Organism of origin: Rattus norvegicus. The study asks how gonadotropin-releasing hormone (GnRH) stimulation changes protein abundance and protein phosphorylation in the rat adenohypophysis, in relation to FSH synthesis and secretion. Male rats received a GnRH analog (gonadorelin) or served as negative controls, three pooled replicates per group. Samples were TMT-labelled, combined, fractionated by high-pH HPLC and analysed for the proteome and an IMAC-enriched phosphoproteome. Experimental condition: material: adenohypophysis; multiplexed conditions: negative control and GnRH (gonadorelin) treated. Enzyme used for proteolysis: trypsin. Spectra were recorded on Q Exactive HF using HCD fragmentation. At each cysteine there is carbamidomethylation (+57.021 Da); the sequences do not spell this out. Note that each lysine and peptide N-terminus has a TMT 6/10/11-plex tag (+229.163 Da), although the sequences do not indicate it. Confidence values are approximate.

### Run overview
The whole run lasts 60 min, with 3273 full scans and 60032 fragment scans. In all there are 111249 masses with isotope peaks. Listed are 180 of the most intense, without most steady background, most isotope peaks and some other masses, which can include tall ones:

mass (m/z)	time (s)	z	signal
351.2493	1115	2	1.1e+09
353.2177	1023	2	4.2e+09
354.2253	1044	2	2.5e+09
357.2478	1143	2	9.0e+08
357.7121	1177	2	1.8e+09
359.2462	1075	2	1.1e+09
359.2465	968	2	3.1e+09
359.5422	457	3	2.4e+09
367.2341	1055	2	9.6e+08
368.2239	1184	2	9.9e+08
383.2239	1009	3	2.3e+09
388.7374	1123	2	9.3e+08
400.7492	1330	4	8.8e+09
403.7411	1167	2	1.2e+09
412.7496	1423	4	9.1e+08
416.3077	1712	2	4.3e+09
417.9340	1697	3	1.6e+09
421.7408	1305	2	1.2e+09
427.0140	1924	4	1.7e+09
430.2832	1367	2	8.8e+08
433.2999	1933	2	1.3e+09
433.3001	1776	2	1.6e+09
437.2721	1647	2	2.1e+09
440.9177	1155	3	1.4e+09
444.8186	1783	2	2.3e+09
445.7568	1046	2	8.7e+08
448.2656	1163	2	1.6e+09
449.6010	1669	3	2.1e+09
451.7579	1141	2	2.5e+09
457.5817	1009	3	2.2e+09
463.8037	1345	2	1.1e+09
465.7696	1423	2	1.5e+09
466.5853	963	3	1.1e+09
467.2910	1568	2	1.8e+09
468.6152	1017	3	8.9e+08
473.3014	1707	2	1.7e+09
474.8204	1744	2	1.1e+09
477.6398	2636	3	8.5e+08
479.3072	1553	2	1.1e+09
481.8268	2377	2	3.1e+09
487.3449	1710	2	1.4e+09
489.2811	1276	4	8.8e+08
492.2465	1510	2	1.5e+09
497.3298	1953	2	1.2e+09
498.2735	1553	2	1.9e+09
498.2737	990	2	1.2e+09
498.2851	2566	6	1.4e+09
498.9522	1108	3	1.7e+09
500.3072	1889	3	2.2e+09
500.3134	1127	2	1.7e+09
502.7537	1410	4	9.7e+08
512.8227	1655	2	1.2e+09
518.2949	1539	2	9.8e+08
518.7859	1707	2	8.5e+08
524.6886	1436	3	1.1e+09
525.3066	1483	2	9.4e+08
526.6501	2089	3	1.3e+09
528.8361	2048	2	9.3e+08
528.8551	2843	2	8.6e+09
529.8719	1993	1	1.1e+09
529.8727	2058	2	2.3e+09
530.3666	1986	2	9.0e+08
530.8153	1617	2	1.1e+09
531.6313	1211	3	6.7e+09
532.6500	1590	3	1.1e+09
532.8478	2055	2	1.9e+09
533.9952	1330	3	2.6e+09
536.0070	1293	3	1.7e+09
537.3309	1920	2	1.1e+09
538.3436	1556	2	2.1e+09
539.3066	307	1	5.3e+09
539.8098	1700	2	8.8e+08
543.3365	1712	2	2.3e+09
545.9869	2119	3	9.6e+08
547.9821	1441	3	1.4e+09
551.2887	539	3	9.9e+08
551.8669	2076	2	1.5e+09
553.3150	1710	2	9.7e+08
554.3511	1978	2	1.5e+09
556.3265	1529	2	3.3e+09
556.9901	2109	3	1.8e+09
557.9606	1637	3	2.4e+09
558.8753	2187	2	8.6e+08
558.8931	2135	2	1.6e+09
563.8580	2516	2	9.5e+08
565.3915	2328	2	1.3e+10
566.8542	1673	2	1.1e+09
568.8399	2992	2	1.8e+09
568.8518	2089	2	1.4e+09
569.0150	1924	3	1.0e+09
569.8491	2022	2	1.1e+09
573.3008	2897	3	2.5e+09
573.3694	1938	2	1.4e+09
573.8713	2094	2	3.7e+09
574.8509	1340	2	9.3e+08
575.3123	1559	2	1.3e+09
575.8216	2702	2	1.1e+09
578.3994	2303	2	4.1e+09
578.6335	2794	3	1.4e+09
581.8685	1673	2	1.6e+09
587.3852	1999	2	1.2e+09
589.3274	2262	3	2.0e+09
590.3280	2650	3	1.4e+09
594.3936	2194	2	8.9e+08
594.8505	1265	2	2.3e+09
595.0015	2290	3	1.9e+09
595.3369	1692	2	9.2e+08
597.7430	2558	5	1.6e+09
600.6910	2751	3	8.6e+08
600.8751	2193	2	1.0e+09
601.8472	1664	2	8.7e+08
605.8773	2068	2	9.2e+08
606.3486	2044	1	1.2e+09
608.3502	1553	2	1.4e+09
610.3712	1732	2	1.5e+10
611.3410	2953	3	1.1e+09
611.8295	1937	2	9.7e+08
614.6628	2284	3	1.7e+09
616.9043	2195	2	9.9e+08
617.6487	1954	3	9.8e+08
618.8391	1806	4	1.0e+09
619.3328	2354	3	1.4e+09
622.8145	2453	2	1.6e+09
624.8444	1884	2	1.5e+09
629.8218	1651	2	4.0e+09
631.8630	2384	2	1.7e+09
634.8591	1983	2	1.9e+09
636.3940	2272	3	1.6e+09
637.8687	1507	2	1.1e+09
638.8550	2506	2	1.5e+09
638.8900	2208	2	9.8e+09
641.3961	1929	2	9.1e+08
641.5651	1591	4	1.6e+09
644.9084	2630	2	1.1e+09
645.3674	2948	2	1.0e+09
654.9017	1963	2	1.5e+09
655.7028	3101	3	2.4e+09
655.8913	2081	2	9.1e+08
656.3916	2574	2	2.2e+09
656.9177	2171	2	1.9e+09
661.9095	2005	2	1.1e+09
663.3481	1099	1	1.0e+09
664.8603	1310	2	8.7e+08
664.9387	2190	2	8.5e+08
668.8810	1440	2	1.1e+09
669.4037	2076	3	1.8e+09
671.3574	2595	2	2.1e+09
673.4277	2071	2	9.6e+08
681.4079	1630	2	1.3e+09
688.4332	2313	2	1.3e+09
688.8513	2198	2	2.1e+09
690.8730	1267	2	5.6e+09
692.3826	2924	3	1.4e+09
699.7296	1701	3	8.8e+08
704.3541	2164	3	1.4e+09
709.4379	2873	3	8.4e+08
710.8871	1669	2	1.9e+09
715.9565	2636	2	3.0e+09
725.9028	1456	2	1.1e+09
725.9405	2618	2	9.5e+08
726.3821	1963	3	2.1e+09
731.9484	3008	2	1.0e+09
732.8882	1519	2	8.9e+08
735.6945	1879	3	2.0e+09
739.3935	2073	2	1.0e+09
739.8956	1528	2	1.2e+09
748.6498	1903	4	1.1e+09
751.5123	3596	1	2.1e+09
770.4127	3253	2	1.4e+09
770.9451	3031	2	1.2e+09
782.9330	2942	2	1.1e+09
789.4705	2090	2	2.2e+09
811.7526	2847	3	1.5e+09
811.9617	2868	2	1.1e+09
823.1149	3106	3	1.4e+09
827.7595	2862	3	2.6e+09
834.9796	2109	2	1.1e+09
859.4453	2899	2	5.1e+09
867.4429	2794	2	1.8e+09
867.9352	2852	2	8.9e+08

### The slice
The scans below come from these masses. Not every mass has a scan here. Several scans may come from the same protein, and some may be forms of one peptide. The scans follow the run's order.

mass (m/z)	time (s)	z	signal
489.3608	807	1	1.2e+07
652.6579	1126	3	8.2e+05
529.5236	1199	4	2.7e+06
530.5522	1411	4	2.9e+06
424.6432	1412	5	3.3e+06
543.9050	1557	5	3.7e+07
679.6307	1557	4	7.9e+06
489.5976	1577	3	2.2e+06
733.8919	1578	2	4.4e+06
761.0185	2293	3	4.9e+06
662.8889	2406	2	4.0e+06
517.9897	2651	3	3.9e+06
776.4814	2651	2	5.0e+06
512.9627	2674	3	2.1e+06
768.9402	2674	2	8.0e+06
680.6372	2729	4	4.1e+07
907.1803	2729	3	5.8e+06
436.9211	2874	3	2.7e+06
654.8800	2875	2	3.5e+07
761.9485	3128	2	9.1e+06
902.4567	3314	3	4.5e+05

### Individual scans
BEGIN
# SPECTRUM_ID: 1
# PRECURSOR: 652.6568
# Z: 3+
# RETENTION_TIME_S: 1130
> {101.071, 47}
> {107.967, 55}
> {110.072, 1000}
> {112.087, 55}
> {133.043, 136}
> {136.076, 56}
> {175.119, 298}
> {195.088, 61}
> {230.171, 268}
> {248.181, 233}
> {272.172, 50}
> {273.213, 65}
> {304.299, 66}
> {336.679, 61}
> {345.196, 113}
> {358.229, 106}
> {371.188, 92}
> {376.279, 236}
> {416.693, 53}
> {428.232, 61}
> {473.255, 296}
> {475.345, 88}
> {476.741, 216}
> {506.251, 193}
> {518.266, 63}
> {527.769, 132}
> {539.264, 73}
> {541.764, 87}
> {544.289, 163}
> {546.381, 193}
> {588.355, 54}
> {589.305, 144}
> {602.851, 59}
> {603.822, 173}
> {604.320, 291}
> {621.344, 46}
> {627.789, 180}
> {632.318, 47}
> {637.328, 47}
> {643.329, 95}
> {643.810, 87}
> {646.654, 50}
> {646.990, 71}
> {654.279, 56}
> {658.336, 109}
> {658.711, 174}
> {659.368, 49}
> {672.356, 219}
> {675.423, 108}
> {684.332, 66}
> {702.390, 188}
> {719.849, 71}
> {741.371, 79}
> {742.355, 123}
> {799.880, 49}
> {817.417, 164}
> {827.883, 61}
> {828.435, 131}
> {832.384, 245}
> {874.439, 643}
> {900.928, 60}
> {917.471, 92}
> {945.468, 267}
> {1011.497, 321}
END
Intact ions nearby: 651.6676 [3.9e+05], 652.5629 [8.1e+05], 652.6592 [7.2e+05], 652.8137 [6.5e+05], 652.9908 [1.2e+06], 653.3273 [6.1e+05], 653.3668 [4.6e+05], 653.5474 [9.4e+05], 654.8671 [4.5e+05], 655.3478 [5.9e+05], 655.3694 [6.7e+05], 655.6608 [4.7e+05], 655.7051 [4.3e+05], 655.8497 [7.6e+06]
Identified fragments:
175.119,y1
518.266,y4
589.305,y5
702.390,y6
817.417,y7
874.439,y8
1011.497,y9
506.251,y9^2
742.355,y13^2
799.880,y14^2
358.229,b1
473.255,b2
544.289,b3
672.356,b4
832.384,b5
945.468,b6
541.764,b7^2
627.789,b9^2
684.332,b10^2
719.849,b11^2
917.471,a6
646.654,precursor-H2O^3
195.088,internal-HG
101.071,Imm-Q
110.072,Imm-H
112.087,Imm-R-NH3
133.043,Imm-C(cam)
230.171,cleaved tag
646.990,precursor-H2O^3 isotope
Proposed peptide: QN[Deamidated]AQCLHGDIAQSQR, probability 98%
From: RNA helicase (Ddx50, D3ZG48)

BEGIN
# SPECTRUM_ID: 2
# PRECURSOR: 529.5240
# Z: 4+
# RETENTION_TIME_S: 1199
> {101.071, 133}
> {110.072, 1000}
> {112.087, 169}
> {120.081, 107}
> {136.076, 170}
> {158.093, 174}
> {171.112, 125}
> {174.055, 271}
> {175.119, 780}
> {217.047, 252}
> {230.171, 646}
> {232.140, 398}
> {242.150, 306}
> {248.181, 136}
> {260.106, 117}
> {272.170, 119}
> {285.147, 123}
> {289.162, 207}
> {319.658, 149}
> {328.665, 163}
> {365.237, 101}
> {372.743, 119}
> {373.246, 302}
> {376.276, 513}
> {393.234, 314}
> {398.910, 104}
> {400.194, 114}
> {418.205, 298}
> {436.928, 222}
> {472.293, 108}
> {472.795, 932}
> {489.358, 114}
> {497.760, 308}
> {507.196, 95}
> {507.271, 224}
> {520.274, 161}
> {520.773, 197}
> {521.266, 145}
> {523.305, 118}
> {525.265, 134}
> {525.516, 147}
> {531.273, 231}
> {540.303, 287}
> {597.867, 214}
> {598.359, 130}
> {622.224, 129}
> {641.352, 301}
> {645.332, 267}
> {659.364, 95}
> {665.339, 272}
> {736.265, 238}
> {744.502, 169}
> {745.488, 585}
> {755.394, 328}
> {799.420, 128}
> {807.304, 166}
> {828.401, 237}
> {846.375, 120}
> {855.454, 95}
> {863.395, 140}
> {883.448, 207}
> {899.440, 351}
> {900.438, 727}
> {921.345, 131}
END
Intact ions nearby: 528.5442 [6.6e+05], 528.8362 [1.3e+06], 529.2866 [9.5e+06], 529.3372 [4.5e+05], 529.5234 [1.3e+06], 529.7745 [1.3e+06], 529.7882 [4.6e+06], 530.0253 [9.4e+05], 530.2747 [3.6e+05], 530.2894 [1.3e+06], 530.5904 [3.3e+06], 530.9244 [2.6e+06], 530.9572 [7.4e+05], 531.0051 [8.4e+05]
Identified fragments:
175.119,y1
232.140,y2
507.196,y4
622.224,y5
736.265,y6
807.304,y7
921.345,y8
472.795,b4^2
597.867,b6^2
398.910,b6^3
436.928,b7^3
158.093,y1-NH3
525.265,precursor-NH3^4
110.072,Imm-H
112.087,Imm-R-NH3
230.171,cleaved tag
525.516,precursor-NH3^4 isotope
Proposed peptide: LKEDLHNANDCDGR, probability 99%
From: SRSF protein kinase 1 (Srpk1, A0A9K3Y6Q8)

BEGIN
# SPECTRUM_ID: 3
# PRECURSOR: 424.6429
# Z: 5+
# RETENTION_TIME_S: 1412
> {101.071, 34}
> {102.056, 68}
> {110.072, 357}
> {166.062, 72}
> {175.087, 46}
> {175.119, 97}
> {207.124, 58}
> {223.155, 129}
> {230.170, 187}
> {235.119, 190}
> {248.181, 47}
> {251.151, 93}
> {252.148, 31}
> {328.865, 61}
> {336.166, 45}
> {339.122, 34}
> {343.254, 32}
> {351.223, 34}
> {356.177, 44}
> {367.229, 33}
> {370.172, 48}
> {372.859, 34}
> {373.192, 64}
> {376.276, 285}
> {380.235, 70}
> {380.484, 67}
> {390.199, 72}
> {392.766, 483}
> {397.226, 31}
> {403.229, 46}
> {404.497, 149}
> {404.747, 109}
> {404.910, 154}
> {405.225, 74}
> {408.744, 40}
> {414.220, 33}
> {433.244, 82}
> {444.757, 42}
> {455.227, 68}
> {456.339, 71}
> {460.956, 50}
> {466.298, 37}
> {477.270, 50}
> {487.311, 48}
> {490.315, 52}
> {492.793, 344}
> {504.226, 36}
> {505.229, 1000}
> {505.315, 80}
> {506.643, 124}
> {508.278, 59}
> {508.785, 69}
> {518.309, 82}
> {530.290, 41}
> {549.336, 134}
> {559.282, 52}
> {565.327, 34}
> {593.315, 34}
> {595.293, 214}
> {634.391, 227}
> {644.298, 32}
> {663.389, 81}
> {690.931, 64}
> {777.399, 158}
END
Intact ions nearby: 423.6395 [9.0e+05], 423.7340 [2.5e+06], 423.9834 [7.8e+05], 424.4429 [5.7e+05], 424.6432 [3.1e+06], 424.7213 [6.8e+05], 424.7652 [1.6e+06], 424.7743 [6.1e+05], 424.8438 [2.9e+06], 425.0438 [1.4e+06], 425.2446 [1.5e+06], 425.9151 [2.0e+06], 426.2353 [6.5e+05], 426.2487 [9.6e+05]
Identified fragments:
376.276,y1
505.315,y2
663.389,y4
492.793,y6^2
328.865,y6^3
549.336,y7^2
634.391,y9^2
690.931,y10^2
460.956,y10^3
506.643,y11^3
390.199,b1
505.229,b2
370.172,b4^2
455.227,b6^2
487.311,y2-H2O
207.124,internal-PH-CO
223.155,internal-HI-CO
235.119,internal-PH
251.151,internal-HI
405.225,internal-PHIG
518.309,internal-PHIGL
102.056,Imm-E
110.072,Imm-H
230.170,cleaved tag
Proposed peptide: CDPHIGLLHR[Dimethyl]GTEK, probability 85%
From: NADH dehydrogenase [ubiquinone] iron-sulfur protein 2, mitochondrial (Ndufs2, Q641Y2)

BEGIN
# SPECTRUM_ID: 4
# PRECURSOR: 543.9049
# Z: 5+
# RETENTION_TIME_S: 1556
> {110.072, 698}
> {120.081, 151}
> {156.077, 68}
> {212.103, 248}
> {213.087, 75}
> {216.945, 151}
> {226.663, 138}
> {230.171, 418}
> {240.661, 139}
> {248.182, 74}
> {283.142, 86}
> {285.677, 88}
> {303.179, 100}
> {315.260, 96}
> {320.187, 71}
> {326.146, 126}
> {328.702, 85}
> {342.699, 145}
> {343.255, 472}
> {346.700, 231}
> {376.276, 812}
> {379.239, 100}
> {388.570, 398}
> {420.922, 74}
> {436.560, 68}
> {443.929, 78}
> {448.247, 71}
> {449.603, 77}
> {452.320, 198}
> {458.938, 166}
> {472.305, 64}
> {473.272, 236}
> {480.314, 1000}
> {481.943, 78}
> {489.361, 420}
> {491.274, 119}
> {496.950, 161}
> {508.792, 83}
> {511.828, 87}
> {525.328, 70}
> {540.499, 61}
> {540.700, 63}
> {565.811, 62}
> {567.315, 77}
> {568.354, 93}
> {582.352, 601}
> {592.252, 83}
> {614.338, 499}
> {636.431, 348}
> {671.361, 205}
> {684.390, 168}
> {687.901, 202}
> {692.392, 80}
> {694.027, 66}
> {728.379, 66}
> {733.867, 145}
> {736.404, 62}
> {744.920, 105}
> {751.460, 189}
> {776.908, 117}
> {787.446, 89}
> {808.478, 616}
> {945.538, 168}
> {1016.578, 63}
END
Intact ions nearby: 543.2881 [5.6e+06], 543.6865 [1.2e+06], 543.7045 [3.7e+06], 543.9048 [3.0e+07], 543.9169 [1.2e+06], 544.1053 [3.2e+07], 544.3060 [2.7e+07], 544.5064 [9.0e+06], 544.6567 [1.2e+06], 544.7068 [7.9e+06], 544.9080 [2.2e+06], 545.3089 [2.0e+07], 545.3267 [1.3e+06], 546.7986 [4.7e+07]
Identified fragments:
376.276,y1
489.361,y2
636.431,y3
751.460,y4
808.478,y5
945.538,y6
473.272,y6^2
1016.578,y7
508.792,y7^2
565.811,y8^2
614.338,y9^2
671.361,y10^2
728.379,y11^2
776.908,y12^2
343.255,b1
480.314,b2
240.661,b2^2
692.392,b4
346.700,b4^2
525.328,b5^2
582.352,b6^2
388.570,b6^3
420.922,b7^3
687.901,b8^2
458.938,b8^3
744.920,b9^2
496.950,b9^3
567.315,b11^3
694.027,b15^3
736.404,b9-NH3^2
315.260,a1
452.320,a2
540.499,precursor-NH3^5
212.103,internal-NP
213.087,internal-PD
283.142,internal-PNA
326.146,internal-NPN
472.305,internal-KN
592.252,internal-PNAHGD
684.390,internal-PDKN
110.072,Imm-H
120.081,Imm-F
230.171,cleaved tag
540.700,precursor-NH3^5 isotope
Proposed peptide: LHPDKNPNNPNAHGDFLK, probability 99%
From: DnaJ homolog subfamily C member 10 (Dnajc10, Q498R3)

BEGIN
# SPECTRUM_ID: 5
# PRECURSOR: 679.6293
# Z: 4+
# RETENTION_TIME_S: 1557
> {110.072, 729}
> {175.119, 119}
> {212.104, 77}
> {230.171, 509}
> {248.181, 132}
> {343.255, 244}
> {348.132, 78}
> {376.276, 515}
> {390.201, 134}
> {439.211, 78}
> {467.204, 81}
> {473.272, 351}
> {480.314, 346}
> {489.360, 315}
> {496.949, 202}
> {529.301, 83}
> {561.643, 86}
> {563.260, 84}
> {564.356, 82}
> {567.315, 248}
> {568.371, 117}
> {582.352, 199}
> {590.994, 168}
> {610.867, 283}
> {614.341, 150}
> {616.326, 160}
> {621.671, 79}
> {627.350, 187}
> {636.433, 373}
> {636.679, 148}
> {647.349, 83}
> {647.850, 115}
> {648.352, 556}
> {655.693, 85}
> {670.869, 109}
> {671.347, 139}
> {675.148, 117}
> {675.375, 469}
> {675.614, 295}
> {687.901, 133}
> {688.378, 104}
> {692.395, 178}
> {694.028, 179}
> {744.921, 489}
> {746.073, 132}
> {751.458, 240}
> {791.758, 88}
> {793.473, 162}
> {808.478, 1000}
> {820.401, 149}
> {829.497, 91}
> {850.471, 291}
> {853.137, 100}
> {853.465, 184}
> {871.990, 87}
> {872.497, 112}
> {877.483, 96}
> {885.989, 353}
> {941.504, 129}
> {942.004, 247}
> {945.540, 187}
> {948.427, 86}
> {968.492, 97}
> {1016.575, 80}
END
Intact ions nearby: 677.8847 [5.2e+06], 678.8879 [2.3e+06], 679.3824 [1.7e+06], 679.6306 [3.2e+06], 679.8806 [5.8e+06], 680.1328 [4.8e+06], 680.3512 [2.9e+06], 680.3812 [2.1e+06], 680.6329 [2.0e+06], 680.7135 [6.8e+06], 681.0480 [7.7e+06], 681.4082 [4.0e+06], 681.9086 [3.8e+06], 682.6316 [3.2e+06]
The same neutral mass as scan 4, at another charge and at about the same time. Shared peaks include that scan's y2, y3, y4, y5, y6, y6^2, y7 and y9^2.
Identified fragments:
376.276,y1
489.360,y2
636.433,y3
751.458,y4
808.478,y5
945.540,y6
473.272,y6^2
1016.575,y7
614.341,y9^2
675.375,y14^3
746.073,y16^3
791.758,y17^3
343.255,b1
480.314,b2
692.395,b4
582.352,b6^2
687.901,b8^2
744.921,b9^2
496.949,b9^3
529.301,b10^3
850.471,b11^2
567.315,b11^3
885.989,b12^2
590.994,b12^3
636.679,b13^3
655.693,b14^3
694.028,b15^3
877.483,b12-NH3^2
212.104,internal-NP
110.072,Imm-H
230.171,cleaved tag
Proposed peptide: LHPDKNPNNPNAHGDFLK, probability 99%
From: DnaJ homolog subfamily C member 10 (Dnajc10, Q498R3)

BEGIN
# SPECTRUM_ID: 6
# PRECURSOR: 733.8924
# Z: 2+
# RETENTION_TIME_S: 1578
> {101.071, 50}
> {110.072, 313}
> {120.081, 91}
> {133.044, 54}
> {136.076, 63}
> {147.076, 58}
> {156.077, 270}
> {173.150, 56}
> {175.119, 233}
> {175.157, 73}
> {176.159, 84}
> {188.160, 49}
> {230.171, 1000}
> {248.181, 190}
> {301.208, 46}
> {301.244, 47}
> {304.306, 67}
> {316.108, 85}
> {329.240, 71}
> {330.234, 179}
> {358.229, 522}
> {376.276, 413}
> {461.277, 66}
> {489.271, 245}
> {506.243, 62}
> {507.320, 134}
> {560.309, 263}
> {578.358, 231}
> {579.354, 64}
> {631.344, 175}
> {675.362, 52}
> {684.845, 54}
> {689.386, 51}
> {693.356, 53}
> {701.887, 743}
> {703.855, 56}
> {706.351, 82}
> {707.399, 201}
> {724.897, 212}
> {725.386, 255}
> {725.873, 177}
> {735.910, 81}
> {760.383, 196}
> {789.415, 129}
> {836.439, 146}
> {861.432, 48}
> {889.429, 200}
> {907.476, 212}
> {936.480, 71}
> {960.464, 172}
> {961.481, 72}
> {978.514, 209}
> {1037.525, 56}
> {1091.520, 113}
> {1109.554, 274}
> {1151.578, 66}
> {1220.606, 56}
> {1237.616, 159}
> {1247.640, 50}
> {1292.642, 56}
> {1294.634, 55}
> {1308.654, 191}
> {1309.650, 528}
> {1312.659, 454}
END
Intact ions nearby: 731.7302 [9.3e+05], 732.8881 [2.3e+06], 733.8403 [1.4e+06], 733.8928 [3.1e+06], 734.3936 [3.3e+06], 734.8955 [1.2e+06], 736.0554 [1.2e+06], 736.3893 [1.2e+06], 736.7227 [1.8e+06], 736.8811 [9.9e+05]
Identified fragments:
376.276,y1
507.320,y2
578.358,y3
707.399,y4
836.439,y5
907.476,y6
978.514,y7
1109.554,y8
358.229,b1
489.271,b2
560.309,b3
631.344,b4
760.383,b5
889.429,b6
960.464,b7
689.386,y4-H2O
961.481,y7-NH3
330.234,a1
461.277,a2
861.432,a6
725.386,precursor-NH3^2
101.071,Imm-Q
230.171,cleaved tag
Proposed peptide: QMAAEEAMK, probability 99%
From: Double-stranded RNA-specific adenosine deaminase (Adar, P55266)

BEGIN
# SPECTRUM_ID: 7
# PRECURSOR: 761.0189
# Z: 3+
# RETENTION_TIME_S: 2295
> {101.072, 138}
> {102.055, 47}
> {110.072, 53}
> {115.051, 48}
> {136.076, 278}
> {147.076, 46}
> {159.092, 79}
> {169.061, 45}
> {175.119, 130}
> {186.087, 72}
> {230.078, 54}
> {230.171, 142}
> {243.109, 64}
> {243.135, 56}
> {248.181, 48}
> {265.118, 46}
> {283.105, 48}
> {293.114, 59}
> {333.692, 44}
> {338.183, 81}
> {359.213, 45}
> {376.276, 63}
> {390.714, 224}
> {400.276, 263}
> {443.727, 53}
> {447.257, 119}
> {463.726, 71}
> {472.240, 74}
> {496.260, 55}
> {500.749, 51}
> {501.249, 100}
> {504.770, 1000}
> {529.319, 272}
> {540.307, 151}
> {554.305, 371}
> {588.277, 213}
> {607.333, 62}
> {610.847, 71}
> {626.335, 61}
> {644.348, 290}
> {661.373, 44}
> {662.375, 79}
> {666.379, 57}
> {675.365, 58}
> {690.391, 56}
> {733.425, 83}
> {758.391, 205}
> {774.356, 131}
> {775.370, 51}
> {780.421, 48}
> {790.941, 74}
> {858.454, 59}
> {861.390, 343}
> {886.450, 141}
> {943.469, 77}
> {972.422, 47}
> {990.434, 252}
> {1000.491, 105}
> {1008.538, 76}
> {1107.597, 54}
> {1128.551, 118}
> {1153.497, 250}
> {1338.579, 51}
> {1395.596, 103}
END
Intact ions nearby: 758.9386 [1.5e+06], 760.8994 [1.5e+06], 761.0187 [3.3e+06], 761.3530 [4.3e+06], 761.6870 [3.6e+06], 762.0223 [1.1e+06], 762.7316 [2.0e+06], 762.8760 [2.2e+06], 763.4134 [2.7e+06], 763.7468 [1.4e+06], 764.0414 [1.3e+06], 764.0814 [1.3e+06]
Identified fragments:
175.119,y1
338.183,y2
501.249,y3
588.277,y4
774.356,y5
861.390,y6
990.434,y7
1153.497,y8
1338.579,y10
1395.596,y11
400.276,b2
529.319,b3
644.348,b4
758.391,b5
886.450,b6
943.469,b7
1000.491,b8
1128.551,b9
972.422,y7-H2O
626.335,b4-H2O
858.454,a6
115.051,internal-GG
186.087,internal-QG
230.078,internal-DN
243.109,internal-NQ
243.135,internal-LE
265.118,internal-YE-CO
293.114,internal-YE
101.072,Imm-Q
102.055,Imm-E
136.076,Imm-Y
159.092,Imm-W
230.171,cleaved tag
Proposed peptide: GLEDNQGGQYESWSYYR, probability 99%
From: DnaJ homolog subfamily C member 10 (Dnajc10, Q498R3)

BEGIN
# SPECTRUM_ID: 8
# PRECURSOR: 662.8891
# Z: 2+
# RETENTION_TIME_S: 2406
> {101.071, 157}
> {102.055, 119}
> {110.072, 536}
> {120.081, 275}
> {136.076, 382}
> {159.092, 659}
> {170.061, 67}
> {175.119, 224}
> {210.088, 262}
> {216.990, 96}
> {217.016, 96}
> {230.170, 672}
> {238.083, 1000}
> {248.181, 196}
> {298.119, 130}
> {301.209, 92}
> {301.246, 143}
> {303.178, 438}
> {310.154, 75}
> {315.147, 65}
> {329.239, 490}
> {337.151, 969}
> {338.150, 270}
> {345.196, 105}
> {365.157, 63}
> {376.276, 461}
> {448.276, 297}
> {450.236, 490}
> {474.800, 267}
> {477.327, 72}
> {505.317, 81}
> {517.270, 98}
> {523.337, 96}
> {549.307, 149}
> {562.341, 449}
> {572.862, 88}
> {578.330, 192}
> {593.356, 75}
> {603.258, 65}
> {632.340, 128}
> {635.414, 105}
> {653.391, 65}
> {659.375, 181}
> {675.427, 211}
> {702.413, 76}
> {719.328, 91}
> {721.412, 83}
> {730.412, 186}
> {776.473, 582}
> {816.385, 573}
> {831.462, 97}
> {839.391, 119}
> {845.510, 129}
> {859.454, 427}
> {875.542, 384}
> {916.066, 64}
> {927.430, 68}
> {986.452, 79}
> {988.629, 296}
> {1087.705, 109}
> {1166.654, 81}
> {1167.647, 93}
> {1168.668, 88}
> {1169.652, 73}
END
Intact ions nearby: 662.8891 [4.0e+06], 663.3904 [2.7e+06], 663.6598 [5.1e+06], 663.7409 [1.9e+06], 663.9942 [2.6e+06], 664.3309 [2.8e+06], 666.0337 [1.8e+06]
Identified fragments: -
Proposed peptide: no confident match

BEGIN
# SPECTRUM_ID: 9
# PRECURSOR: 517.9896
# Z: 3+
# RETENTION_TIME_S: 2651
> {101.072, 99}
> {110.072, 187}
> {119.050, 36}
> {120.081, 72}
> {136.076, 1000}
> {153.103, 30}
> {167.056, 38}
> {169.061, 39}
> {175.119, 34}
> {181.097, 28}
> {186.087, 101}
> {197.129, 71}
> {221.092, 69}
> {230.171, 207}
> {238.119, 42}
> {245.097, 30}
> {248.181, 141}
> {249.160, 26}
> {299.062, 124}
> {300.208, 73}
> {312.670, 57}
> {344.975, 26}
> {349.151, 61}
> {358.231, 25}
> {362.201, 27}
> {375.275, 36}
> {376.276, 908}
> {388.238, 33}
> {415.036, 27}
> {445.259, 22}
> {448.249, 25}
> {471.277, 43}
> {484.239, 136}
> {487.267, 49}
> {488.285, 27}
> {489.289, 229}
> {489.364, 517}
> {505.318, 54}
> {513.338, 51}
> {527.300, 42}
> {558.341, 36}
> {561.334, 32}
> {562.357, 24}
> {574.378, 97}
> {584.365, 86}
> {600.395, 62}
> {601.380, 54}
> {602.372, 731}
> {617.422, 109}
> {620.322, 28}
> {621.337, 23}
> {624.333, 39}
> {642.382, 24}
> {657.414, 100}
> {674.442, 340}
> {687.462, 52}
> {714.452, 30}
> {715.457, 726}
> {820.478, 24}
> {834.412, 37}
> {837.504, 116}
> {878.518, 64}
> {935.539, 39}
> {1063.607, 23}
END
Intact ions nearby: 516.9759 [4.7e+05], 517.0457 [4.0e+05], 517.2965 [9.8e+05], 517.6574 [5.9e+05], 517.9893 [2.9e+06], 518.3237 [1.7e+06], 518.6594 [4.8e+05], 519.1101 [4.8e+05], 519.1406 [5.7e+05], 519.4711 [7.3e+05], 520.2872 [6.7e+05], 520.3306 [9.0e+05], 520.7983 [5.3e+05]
Identified fragments:
376.276,y1
489.364,y2
617.422,y3
674.442,y4
837.504,y5
388.238,b2
489.289,b3
602.372,b4
715.457,b5
878.518,b6
935.539,b7
1063.607,b8
600.395,y3-NH3
657.414,y4-NH3
820.478,y5-NH3
471.277,b3-H2O
584.365,b4-H2O
574.378,a4
687.462,a5
186.087,internal-GQ
221.092,internal-YG
349.151,internal-YGQ
101.072,Imm-Q
136.076,Imm-Y
230.171,cleaved tag
Proposed peptide: ASTLLYGQLK, probability 99%
From: DnaJ homolog subfamily C member 10 (Dnajc10, Q498R3)

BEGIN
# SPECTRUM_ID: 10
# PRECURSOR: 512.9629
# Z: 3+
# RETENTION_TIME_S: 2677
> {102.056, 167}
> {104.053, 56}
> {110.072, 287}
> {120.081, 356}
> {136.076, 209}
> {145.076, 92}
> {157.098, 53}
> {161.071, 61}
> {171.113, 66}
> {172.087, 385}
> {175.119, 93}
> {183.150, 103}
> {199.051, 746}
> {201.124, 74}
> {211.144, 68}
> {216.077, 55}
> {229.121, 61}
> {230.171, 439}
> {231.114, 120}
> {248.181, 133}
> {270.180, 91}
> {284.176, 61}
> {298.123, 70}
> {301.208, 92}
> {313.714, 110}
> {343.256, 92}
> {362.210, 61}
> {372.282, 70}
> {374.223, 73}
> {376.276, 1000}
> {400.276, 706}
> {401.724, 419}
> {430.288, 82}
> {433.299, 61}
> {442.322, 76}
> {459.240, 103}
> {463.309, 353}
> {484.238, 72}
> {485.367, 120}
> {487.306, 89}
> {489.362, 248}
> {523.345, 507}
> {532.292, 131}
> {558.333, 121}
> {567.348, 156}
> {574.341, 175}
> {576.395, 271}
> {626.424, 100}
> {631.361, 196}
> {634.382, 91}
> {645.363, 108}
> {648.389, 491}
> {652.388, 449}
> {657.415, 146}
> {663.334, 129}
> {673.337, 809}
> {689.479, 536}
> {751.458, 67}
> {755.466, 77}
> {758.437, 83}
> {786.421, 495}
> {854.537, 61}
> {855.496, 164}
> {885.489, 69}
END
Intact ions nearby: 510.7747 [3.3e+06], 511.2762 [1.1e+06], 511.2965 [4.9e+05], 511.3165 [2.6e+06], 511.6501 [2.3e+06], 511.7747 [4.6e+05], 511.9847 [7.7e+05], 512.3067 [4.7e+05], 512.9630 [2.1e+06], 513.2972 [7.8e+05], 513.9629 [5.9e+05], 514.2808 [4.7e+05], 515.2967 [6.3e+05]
Identified fragments:
376.276,y1
523.345,y2
652.388,y3
751.458,y4
459.240,b2
673.337,b4
786.421,b5
885.489,b6
634.382,y3-H2O
102.056,Imm-E
120.081,Imm-F
230.171,cleaved tag
Proposed peptide: DNVDLVEFK, probability 99%
From: Arylamine N-acetyltransferase 1 (Nat1, P50297)

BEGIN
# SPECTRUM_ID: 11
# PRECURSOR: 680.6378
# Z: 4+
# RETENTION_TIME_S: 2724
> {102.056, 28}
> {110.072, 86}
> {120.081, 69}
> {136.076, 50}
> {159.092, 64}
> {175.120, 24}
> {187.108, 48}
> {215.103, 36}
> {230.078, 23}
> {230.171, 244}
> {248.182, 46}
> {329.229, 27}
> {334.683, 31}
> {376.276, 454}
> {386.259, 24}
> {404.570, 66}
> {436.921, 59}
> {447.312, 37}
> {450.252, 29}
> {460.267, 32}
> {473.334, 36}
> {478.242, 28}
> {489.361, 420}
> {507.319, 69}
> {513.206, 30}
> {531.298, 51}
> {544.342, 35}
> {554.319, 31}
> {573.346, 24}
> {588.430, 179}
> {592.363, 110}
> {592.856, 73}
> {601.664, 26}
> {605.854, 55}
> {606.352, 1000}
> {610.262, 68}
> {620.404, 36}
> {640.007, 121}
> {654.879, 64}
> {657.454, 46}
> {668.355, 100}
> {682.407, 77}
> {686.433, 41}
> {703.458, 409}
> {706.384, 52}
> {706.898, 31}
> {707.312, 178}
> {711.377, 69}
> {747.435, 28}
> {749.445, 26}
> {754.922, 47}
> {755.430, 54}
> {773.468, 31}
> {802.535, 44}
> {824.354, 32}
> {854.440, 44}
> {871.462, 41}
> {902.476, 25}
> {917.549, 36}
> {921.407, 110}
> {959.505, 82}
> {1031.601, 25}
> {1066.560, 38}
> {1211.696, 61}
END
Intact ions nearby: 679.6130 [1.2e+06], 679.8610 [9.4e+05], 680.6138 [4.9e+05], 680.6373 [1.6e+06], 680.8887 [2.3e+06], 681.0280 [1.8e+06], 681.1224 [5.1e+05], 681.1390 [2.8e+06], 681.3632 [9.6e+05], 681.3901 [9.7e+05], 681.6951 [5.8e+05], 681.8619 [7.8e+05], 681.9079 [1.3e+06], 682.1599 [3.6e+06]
Identified fragments:
376.276,y1
489.361,y2
588.430,y3
703.458,y4
802.535,y5
917.549,y6
1031.601,y7
754.922,y11^2
460.267,b2
531.298,b3
668.355,b4
334.683,b4^2
854.440,b5
1211.696,b6
606.352,b6^2
404.570,b6^3
654.879,b7^2
436.921,b7^3
601.664,b11^3
959.505,b12^2
640.007,b12^3
1066.560,b14^2
711.377,b14^3
686.433,y4-NH3
187.108,internal-DV-CO
215.103,internal-DV
230.078,internal-ND
478.242,internal-PPPW
544.342,internal-WK
610.262,internal-PPWND
707.312,internal-PPPWND
102.056,Imm-E
110.072,Imm-H
159.092,Imm-W
230.171,cleaved tag
755.430,y11^2 isotope
Proposed peptide: ETAHWKPPPWNDVDVLK, probability 99%
From: NADH dehydrogenase [ubiquinone] iron-sulfur protein 2, mitochondrial (Ndufs2, Q641Y2)

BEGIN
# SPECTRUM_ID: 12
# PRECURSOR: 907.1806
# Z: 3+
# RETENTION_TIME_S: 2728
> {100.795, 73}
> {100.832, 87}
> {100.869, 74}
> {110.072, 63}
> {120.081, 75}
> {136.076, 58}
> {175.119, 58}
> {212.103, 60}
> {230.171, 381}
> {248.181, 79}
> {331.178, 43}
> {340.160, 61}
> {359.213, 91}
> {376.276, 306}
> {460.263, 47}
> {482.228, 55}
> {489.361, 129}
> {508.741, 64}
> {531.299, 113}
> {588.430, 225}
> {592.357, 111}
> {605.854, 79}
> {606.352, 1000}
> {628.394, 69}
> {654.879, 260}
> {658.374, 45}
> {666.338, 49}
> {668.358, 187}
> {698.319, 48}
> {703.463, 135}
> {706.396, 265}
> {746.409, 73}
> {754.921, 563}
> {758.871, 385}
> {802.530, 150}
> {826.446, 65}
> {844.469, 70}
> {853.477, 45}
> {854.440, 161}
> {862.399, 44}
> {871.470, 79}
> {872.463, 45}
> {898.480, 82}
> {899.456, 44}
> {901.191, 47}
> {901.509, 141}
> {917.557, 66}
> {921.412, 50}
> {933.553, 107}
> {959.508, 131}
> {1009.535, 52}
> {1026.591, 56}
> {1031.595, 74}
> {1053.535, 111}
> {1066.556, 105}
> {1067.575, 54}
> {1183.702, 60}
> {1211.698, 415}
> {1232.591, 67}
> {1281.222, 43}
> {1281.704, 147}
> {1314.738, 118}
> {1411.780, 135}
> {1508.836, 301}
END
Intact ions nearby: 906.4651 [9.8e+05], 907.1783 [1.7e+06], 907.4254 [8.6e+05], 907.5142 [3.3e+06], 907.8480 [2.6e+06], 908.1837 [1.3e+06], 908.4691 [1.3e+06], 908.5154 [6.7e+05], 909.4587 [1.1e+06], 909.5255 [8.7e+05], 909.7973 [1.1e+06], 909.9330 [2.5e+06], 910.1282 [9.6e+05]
Same neutral mass as scan 11, in a different charge state and at about the same time. Shared peaks include scan 11's y1, y2, y3, y4, y5, y6, y7 and y11^2.
Identified fragments:
376.276,y1
489.361,y2
588.430,y3
703.463,y4
802.530,y5
917.557,y6
1031.595,y7
1314.738,y9
1411.780,y10
706.396,y10^2
1508.836,y11
754.921,y11^2
933.553,y12^2
1026.591,y13^2
359.213,b1
460.263,b2
531.299,b3
668.358,b4
854.440,b5
1211.698,b6
606.352,b6^2
654.879,b7^2
959.508,b12^2
1066.556,b14^2
746.409,y11-NH3^2
826.446,a5
1183.702,a6
901.509,precursor-NH3^3
110.072,Imm-H
230.171,cleaved tag
Proposed peptide: ETAHWKPPPWNDVDVLK, probability 99%
From: NADH dehydrogenase [ubiquinone] iron-sulfur protein 2, mitochondrial (Ndufs2, Q641Y2)

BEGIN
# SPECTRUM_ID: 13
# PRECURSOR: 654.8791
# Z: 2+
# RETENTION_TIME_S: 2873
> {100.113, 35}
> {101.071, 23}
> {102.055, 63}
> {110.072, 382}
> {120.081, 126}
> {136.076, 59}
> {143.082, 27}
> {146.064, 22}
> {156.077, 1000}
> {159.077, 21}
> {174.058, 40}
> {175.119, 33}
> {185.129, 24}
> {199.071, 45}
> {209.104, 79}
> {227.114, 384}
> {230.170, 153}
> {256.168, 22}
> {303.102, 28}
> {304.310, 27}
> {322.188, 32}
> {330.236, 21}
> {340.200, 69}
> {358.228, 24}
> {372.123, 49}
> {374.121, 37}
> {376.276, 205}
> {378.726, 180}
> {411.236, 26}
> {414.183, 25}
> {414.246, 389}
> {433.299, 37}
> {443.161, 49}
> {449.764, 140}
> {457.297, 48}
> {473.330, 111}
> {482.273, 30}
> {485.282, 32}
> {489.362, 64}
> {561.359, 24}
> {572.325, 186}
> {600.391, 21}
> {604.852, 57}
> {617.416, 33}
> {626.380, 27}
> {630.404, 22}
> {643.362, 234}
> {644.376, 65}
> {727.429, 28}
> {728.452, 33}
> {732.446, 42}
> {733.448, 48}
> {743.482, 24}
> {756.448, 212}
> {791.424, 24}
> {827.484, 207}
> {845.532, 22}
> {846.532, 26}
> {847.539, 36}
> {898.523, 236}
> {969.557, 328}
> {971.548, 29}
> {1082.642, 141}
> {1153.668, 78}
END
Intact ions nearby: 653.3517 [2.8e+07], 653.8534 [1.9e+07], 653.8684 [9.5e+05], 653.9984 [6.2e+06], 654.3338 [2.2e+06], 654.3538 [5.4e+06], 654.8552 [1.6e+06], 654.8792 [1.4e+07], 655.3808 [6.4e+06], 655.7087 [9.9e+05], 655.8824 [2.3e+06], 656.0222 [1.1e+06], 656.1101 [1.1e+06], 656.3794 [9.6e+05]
Identified fragments:
156.077,y1
227.114,y2
340.200,y3
411.236,y4
482.273,y5
358.228,b2
457.297,b3
572.325,b4
643.362,b5
756.448,b6
827.484,b7
898.523,b8
969.557,b9
1082.642,b10
209.104,y2-H2O
322.188,y3-H2O
330.236,a2
728.452,a6
143.082,internal-AA
185.129,internal-AL
256.168,internal-ALA
110.072,Imm-H
230.170,cleaved tag
Proposed peptide: GAVDALAAALAH, probability 99%
From: RNA helicase (Ddx50, D3ZG48)

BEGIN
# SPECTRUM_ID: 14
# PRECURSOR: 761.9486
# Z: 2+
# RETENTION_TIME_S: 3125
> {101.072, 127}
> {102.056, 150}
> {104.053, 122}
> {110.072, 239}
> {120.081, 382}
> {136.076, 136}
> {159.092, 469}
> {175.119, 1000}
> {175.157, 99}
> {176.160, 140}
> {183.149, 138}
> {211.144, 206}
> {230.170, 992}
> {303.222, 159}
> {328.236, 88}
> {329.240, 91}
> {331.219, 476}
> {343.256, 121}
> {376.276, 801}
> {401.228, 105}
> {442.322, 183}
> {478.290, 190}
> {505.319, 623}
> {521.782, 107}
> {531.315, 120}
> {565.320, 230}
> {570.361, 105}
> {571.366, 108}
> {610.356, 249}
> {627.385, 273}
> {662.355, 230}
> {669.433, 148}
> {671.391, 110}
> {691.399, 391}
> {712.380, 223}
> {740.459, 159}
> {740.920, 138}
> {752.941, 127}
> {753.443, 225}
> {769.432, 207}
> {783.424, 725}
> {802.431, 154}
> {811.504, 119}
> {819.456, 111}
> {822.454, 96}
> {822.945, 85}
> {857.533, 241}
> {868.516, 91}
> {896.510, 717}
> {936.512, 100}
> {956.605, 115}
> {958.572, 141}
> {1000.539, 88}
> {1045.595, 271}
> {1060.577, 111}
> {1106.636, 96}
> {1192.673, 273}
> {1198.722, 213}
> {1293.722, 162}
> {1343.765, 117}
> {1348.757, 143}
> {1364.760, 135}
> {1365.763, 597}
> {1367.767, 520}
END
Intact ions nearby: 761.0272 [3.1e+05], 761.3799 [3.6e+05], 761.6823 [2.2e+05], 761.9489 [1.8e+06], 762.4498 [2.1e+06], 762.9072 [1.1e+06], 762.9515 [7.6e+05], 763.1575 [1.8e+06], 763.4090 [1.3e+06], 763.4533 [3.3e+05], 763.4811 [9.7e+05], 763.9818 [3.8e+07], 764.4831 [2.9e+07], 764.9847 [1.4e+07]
Identified fragments:
175.119,y1
627.385,y5
740.459,y6
811.504,y7
958.572,y8
1045.595,y9
1192.673,y10
331.219,b1
478.290,b2
565.320,b3
712.380,b4
783.424,b5
896.510,b6
1106.636,b8
1348.757,b10
610.356,y5-NH3
303.222,a1
868.516,a6
752.941,precursor-H2O^2
753.443,precursor-NH3^2
102.056,Imm-E
120.081,Imm-F
230.170,cleaved tag
Proposed peptide: TFSFAIPLIER, probability 99%
From: RNA helicase (Ddx50, D3ZG48)

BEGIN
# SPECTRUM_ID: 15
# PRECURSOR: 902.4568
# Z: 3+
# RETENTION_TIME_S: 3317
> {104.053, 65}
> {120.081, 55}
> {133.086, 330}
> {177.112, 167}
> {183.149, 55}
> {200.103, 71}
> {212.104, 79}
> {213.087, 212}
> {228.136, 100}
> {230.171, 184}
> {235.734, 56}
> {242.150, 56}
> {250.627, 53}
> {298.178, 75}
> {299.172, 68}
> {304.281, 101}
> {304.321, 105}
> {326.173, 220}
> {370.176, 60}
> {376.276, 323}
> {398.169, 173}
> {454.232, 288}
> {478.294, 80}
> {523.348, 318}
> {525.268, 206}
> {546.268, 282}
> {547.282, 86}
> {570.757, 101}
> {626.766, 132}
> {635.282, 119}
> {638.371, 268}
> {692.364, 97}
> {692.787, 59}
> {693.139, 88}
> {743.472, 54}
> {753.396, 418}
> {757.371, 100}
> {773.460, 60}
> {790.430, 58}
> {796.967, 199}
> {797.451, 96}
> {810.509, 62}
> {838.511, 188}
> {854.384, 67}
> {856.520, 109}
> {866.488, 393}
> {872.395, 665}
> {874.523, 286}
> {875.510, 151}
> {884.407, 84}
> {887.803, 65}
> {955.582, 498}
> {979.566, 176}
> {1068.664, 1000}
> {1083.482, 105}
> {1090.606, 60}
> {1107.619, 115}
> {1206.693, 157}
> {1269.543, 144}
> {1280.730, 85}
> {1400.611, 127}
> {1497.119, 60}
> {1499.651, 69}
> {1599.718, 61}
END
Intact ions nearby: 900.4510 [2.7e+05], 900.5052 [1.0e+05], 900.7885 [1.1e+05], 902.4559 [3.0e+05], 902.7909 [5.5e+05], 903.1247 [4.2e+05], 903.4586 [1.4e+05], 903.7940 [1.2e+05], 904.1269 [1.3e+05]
Identified fragments:
376.276,y1
523.348,y2
638.371,y3
753.396,y4
866.488,y5
979.566,y6
1107.619,y7
1206.693,y8
546.268,b3
757.371,b5
872.395,b6
1083.482,b8
1269.543,b10
1400.611,b11
1499.651,b12
1090.606,y7-NH3
854.384,b6-H2O
398.169,internal-PNGE
104.053,Imm-M
120.081,Imm-F
230.171,cleaved tag
Proposed peptide: NSDPNDPNGEMVVQLLDDFK, probability 99%
From: SRSF protein kinase 1 (Srpk1, A0A9K3Y6Q8)

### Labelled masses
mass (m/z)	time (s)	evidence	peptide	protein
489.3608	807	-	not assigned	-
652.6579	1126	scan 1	QN[Deamidated]AQCLHGDIAQSQR	Ddx50
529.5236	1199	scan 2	LKEDLHNANDCDGR	Srpk1
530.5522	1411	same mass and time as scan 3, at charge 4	CDPHIGLLHR[Dimethyl]GTEK	Ndufs2
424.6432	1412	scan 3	CDPHIGLLHR[Dimethyl]GTEK	Ndufs2
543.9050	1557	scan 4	LHPDKNPNNPNAHGDFLK	Dnajc10
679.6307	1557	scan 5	LHPDKNPNNPNAHGDFLK	Dnajc10
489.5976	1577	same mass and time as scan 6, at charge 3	QMAAEEAMK	Adar
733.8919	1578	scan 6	QMAAEEAMK	Adar
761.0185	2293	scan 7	GLEDNQGGQYESWSYYR	Dnajc10
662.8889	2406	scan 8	not assigned	-
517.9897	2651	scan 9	ASTLLYGQLK	Dnajc10
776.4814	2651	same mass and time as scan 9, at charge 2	ASTLLYGQLK	Dnajc10
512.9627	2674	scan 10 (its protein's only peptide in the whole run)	DNVDLVEFK	Nat1 (rests on one peptide)
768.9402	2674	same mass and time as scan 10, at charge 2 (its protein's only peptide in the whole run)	DNVDLVEFK	Nat1 (rests on one peptide)
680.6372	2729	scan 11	ETAHWKPPPWNDVDVLK	Ndufs2
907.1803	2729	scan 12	ETAHWKPPPWNDVDVLK	Ndufs2
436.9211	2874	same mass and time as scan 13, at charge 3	GAVDALAAALAH	Ddx50
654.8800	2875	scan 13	GAVDALAAALAH	Ddx50
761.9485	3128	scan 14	TFSFAIPLIER	Ddx50
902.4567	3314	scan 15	NSDPNDPNGEMVVQLLDDFK	Srpk1

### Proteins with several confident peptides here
- Scans 1, 13 and 14: 3 peptides of RNA helicase (Ddx50, D3ZG48). These scans cover residues 185-195, 410-424 and 554-565 of its 734 residues.
- Scans 2 and 15: 2 peptides of SRSF protein kinase 1 (Srpk1, A0A9K3Y6Q8). These scans cover residues 133-152 and 376-389 of its 655 residues.
- Scans 3, 11 and 12: 2 peptides of NADH dehydrogenase [ubiquinone] iron-sulfur protein 2, mitochondrial (Ndufs2, Q641Y2). These scans cover residues 57-73 and 109-122 of its 463 residues.
- Scans 4, 5, 7 and 9: 3 peptides of DnaJ homolog subfamily C member 10 (Dnajc10, Q498R3). These scans cover residues 62-79, 103-119 and 493-502 of its 793 residues.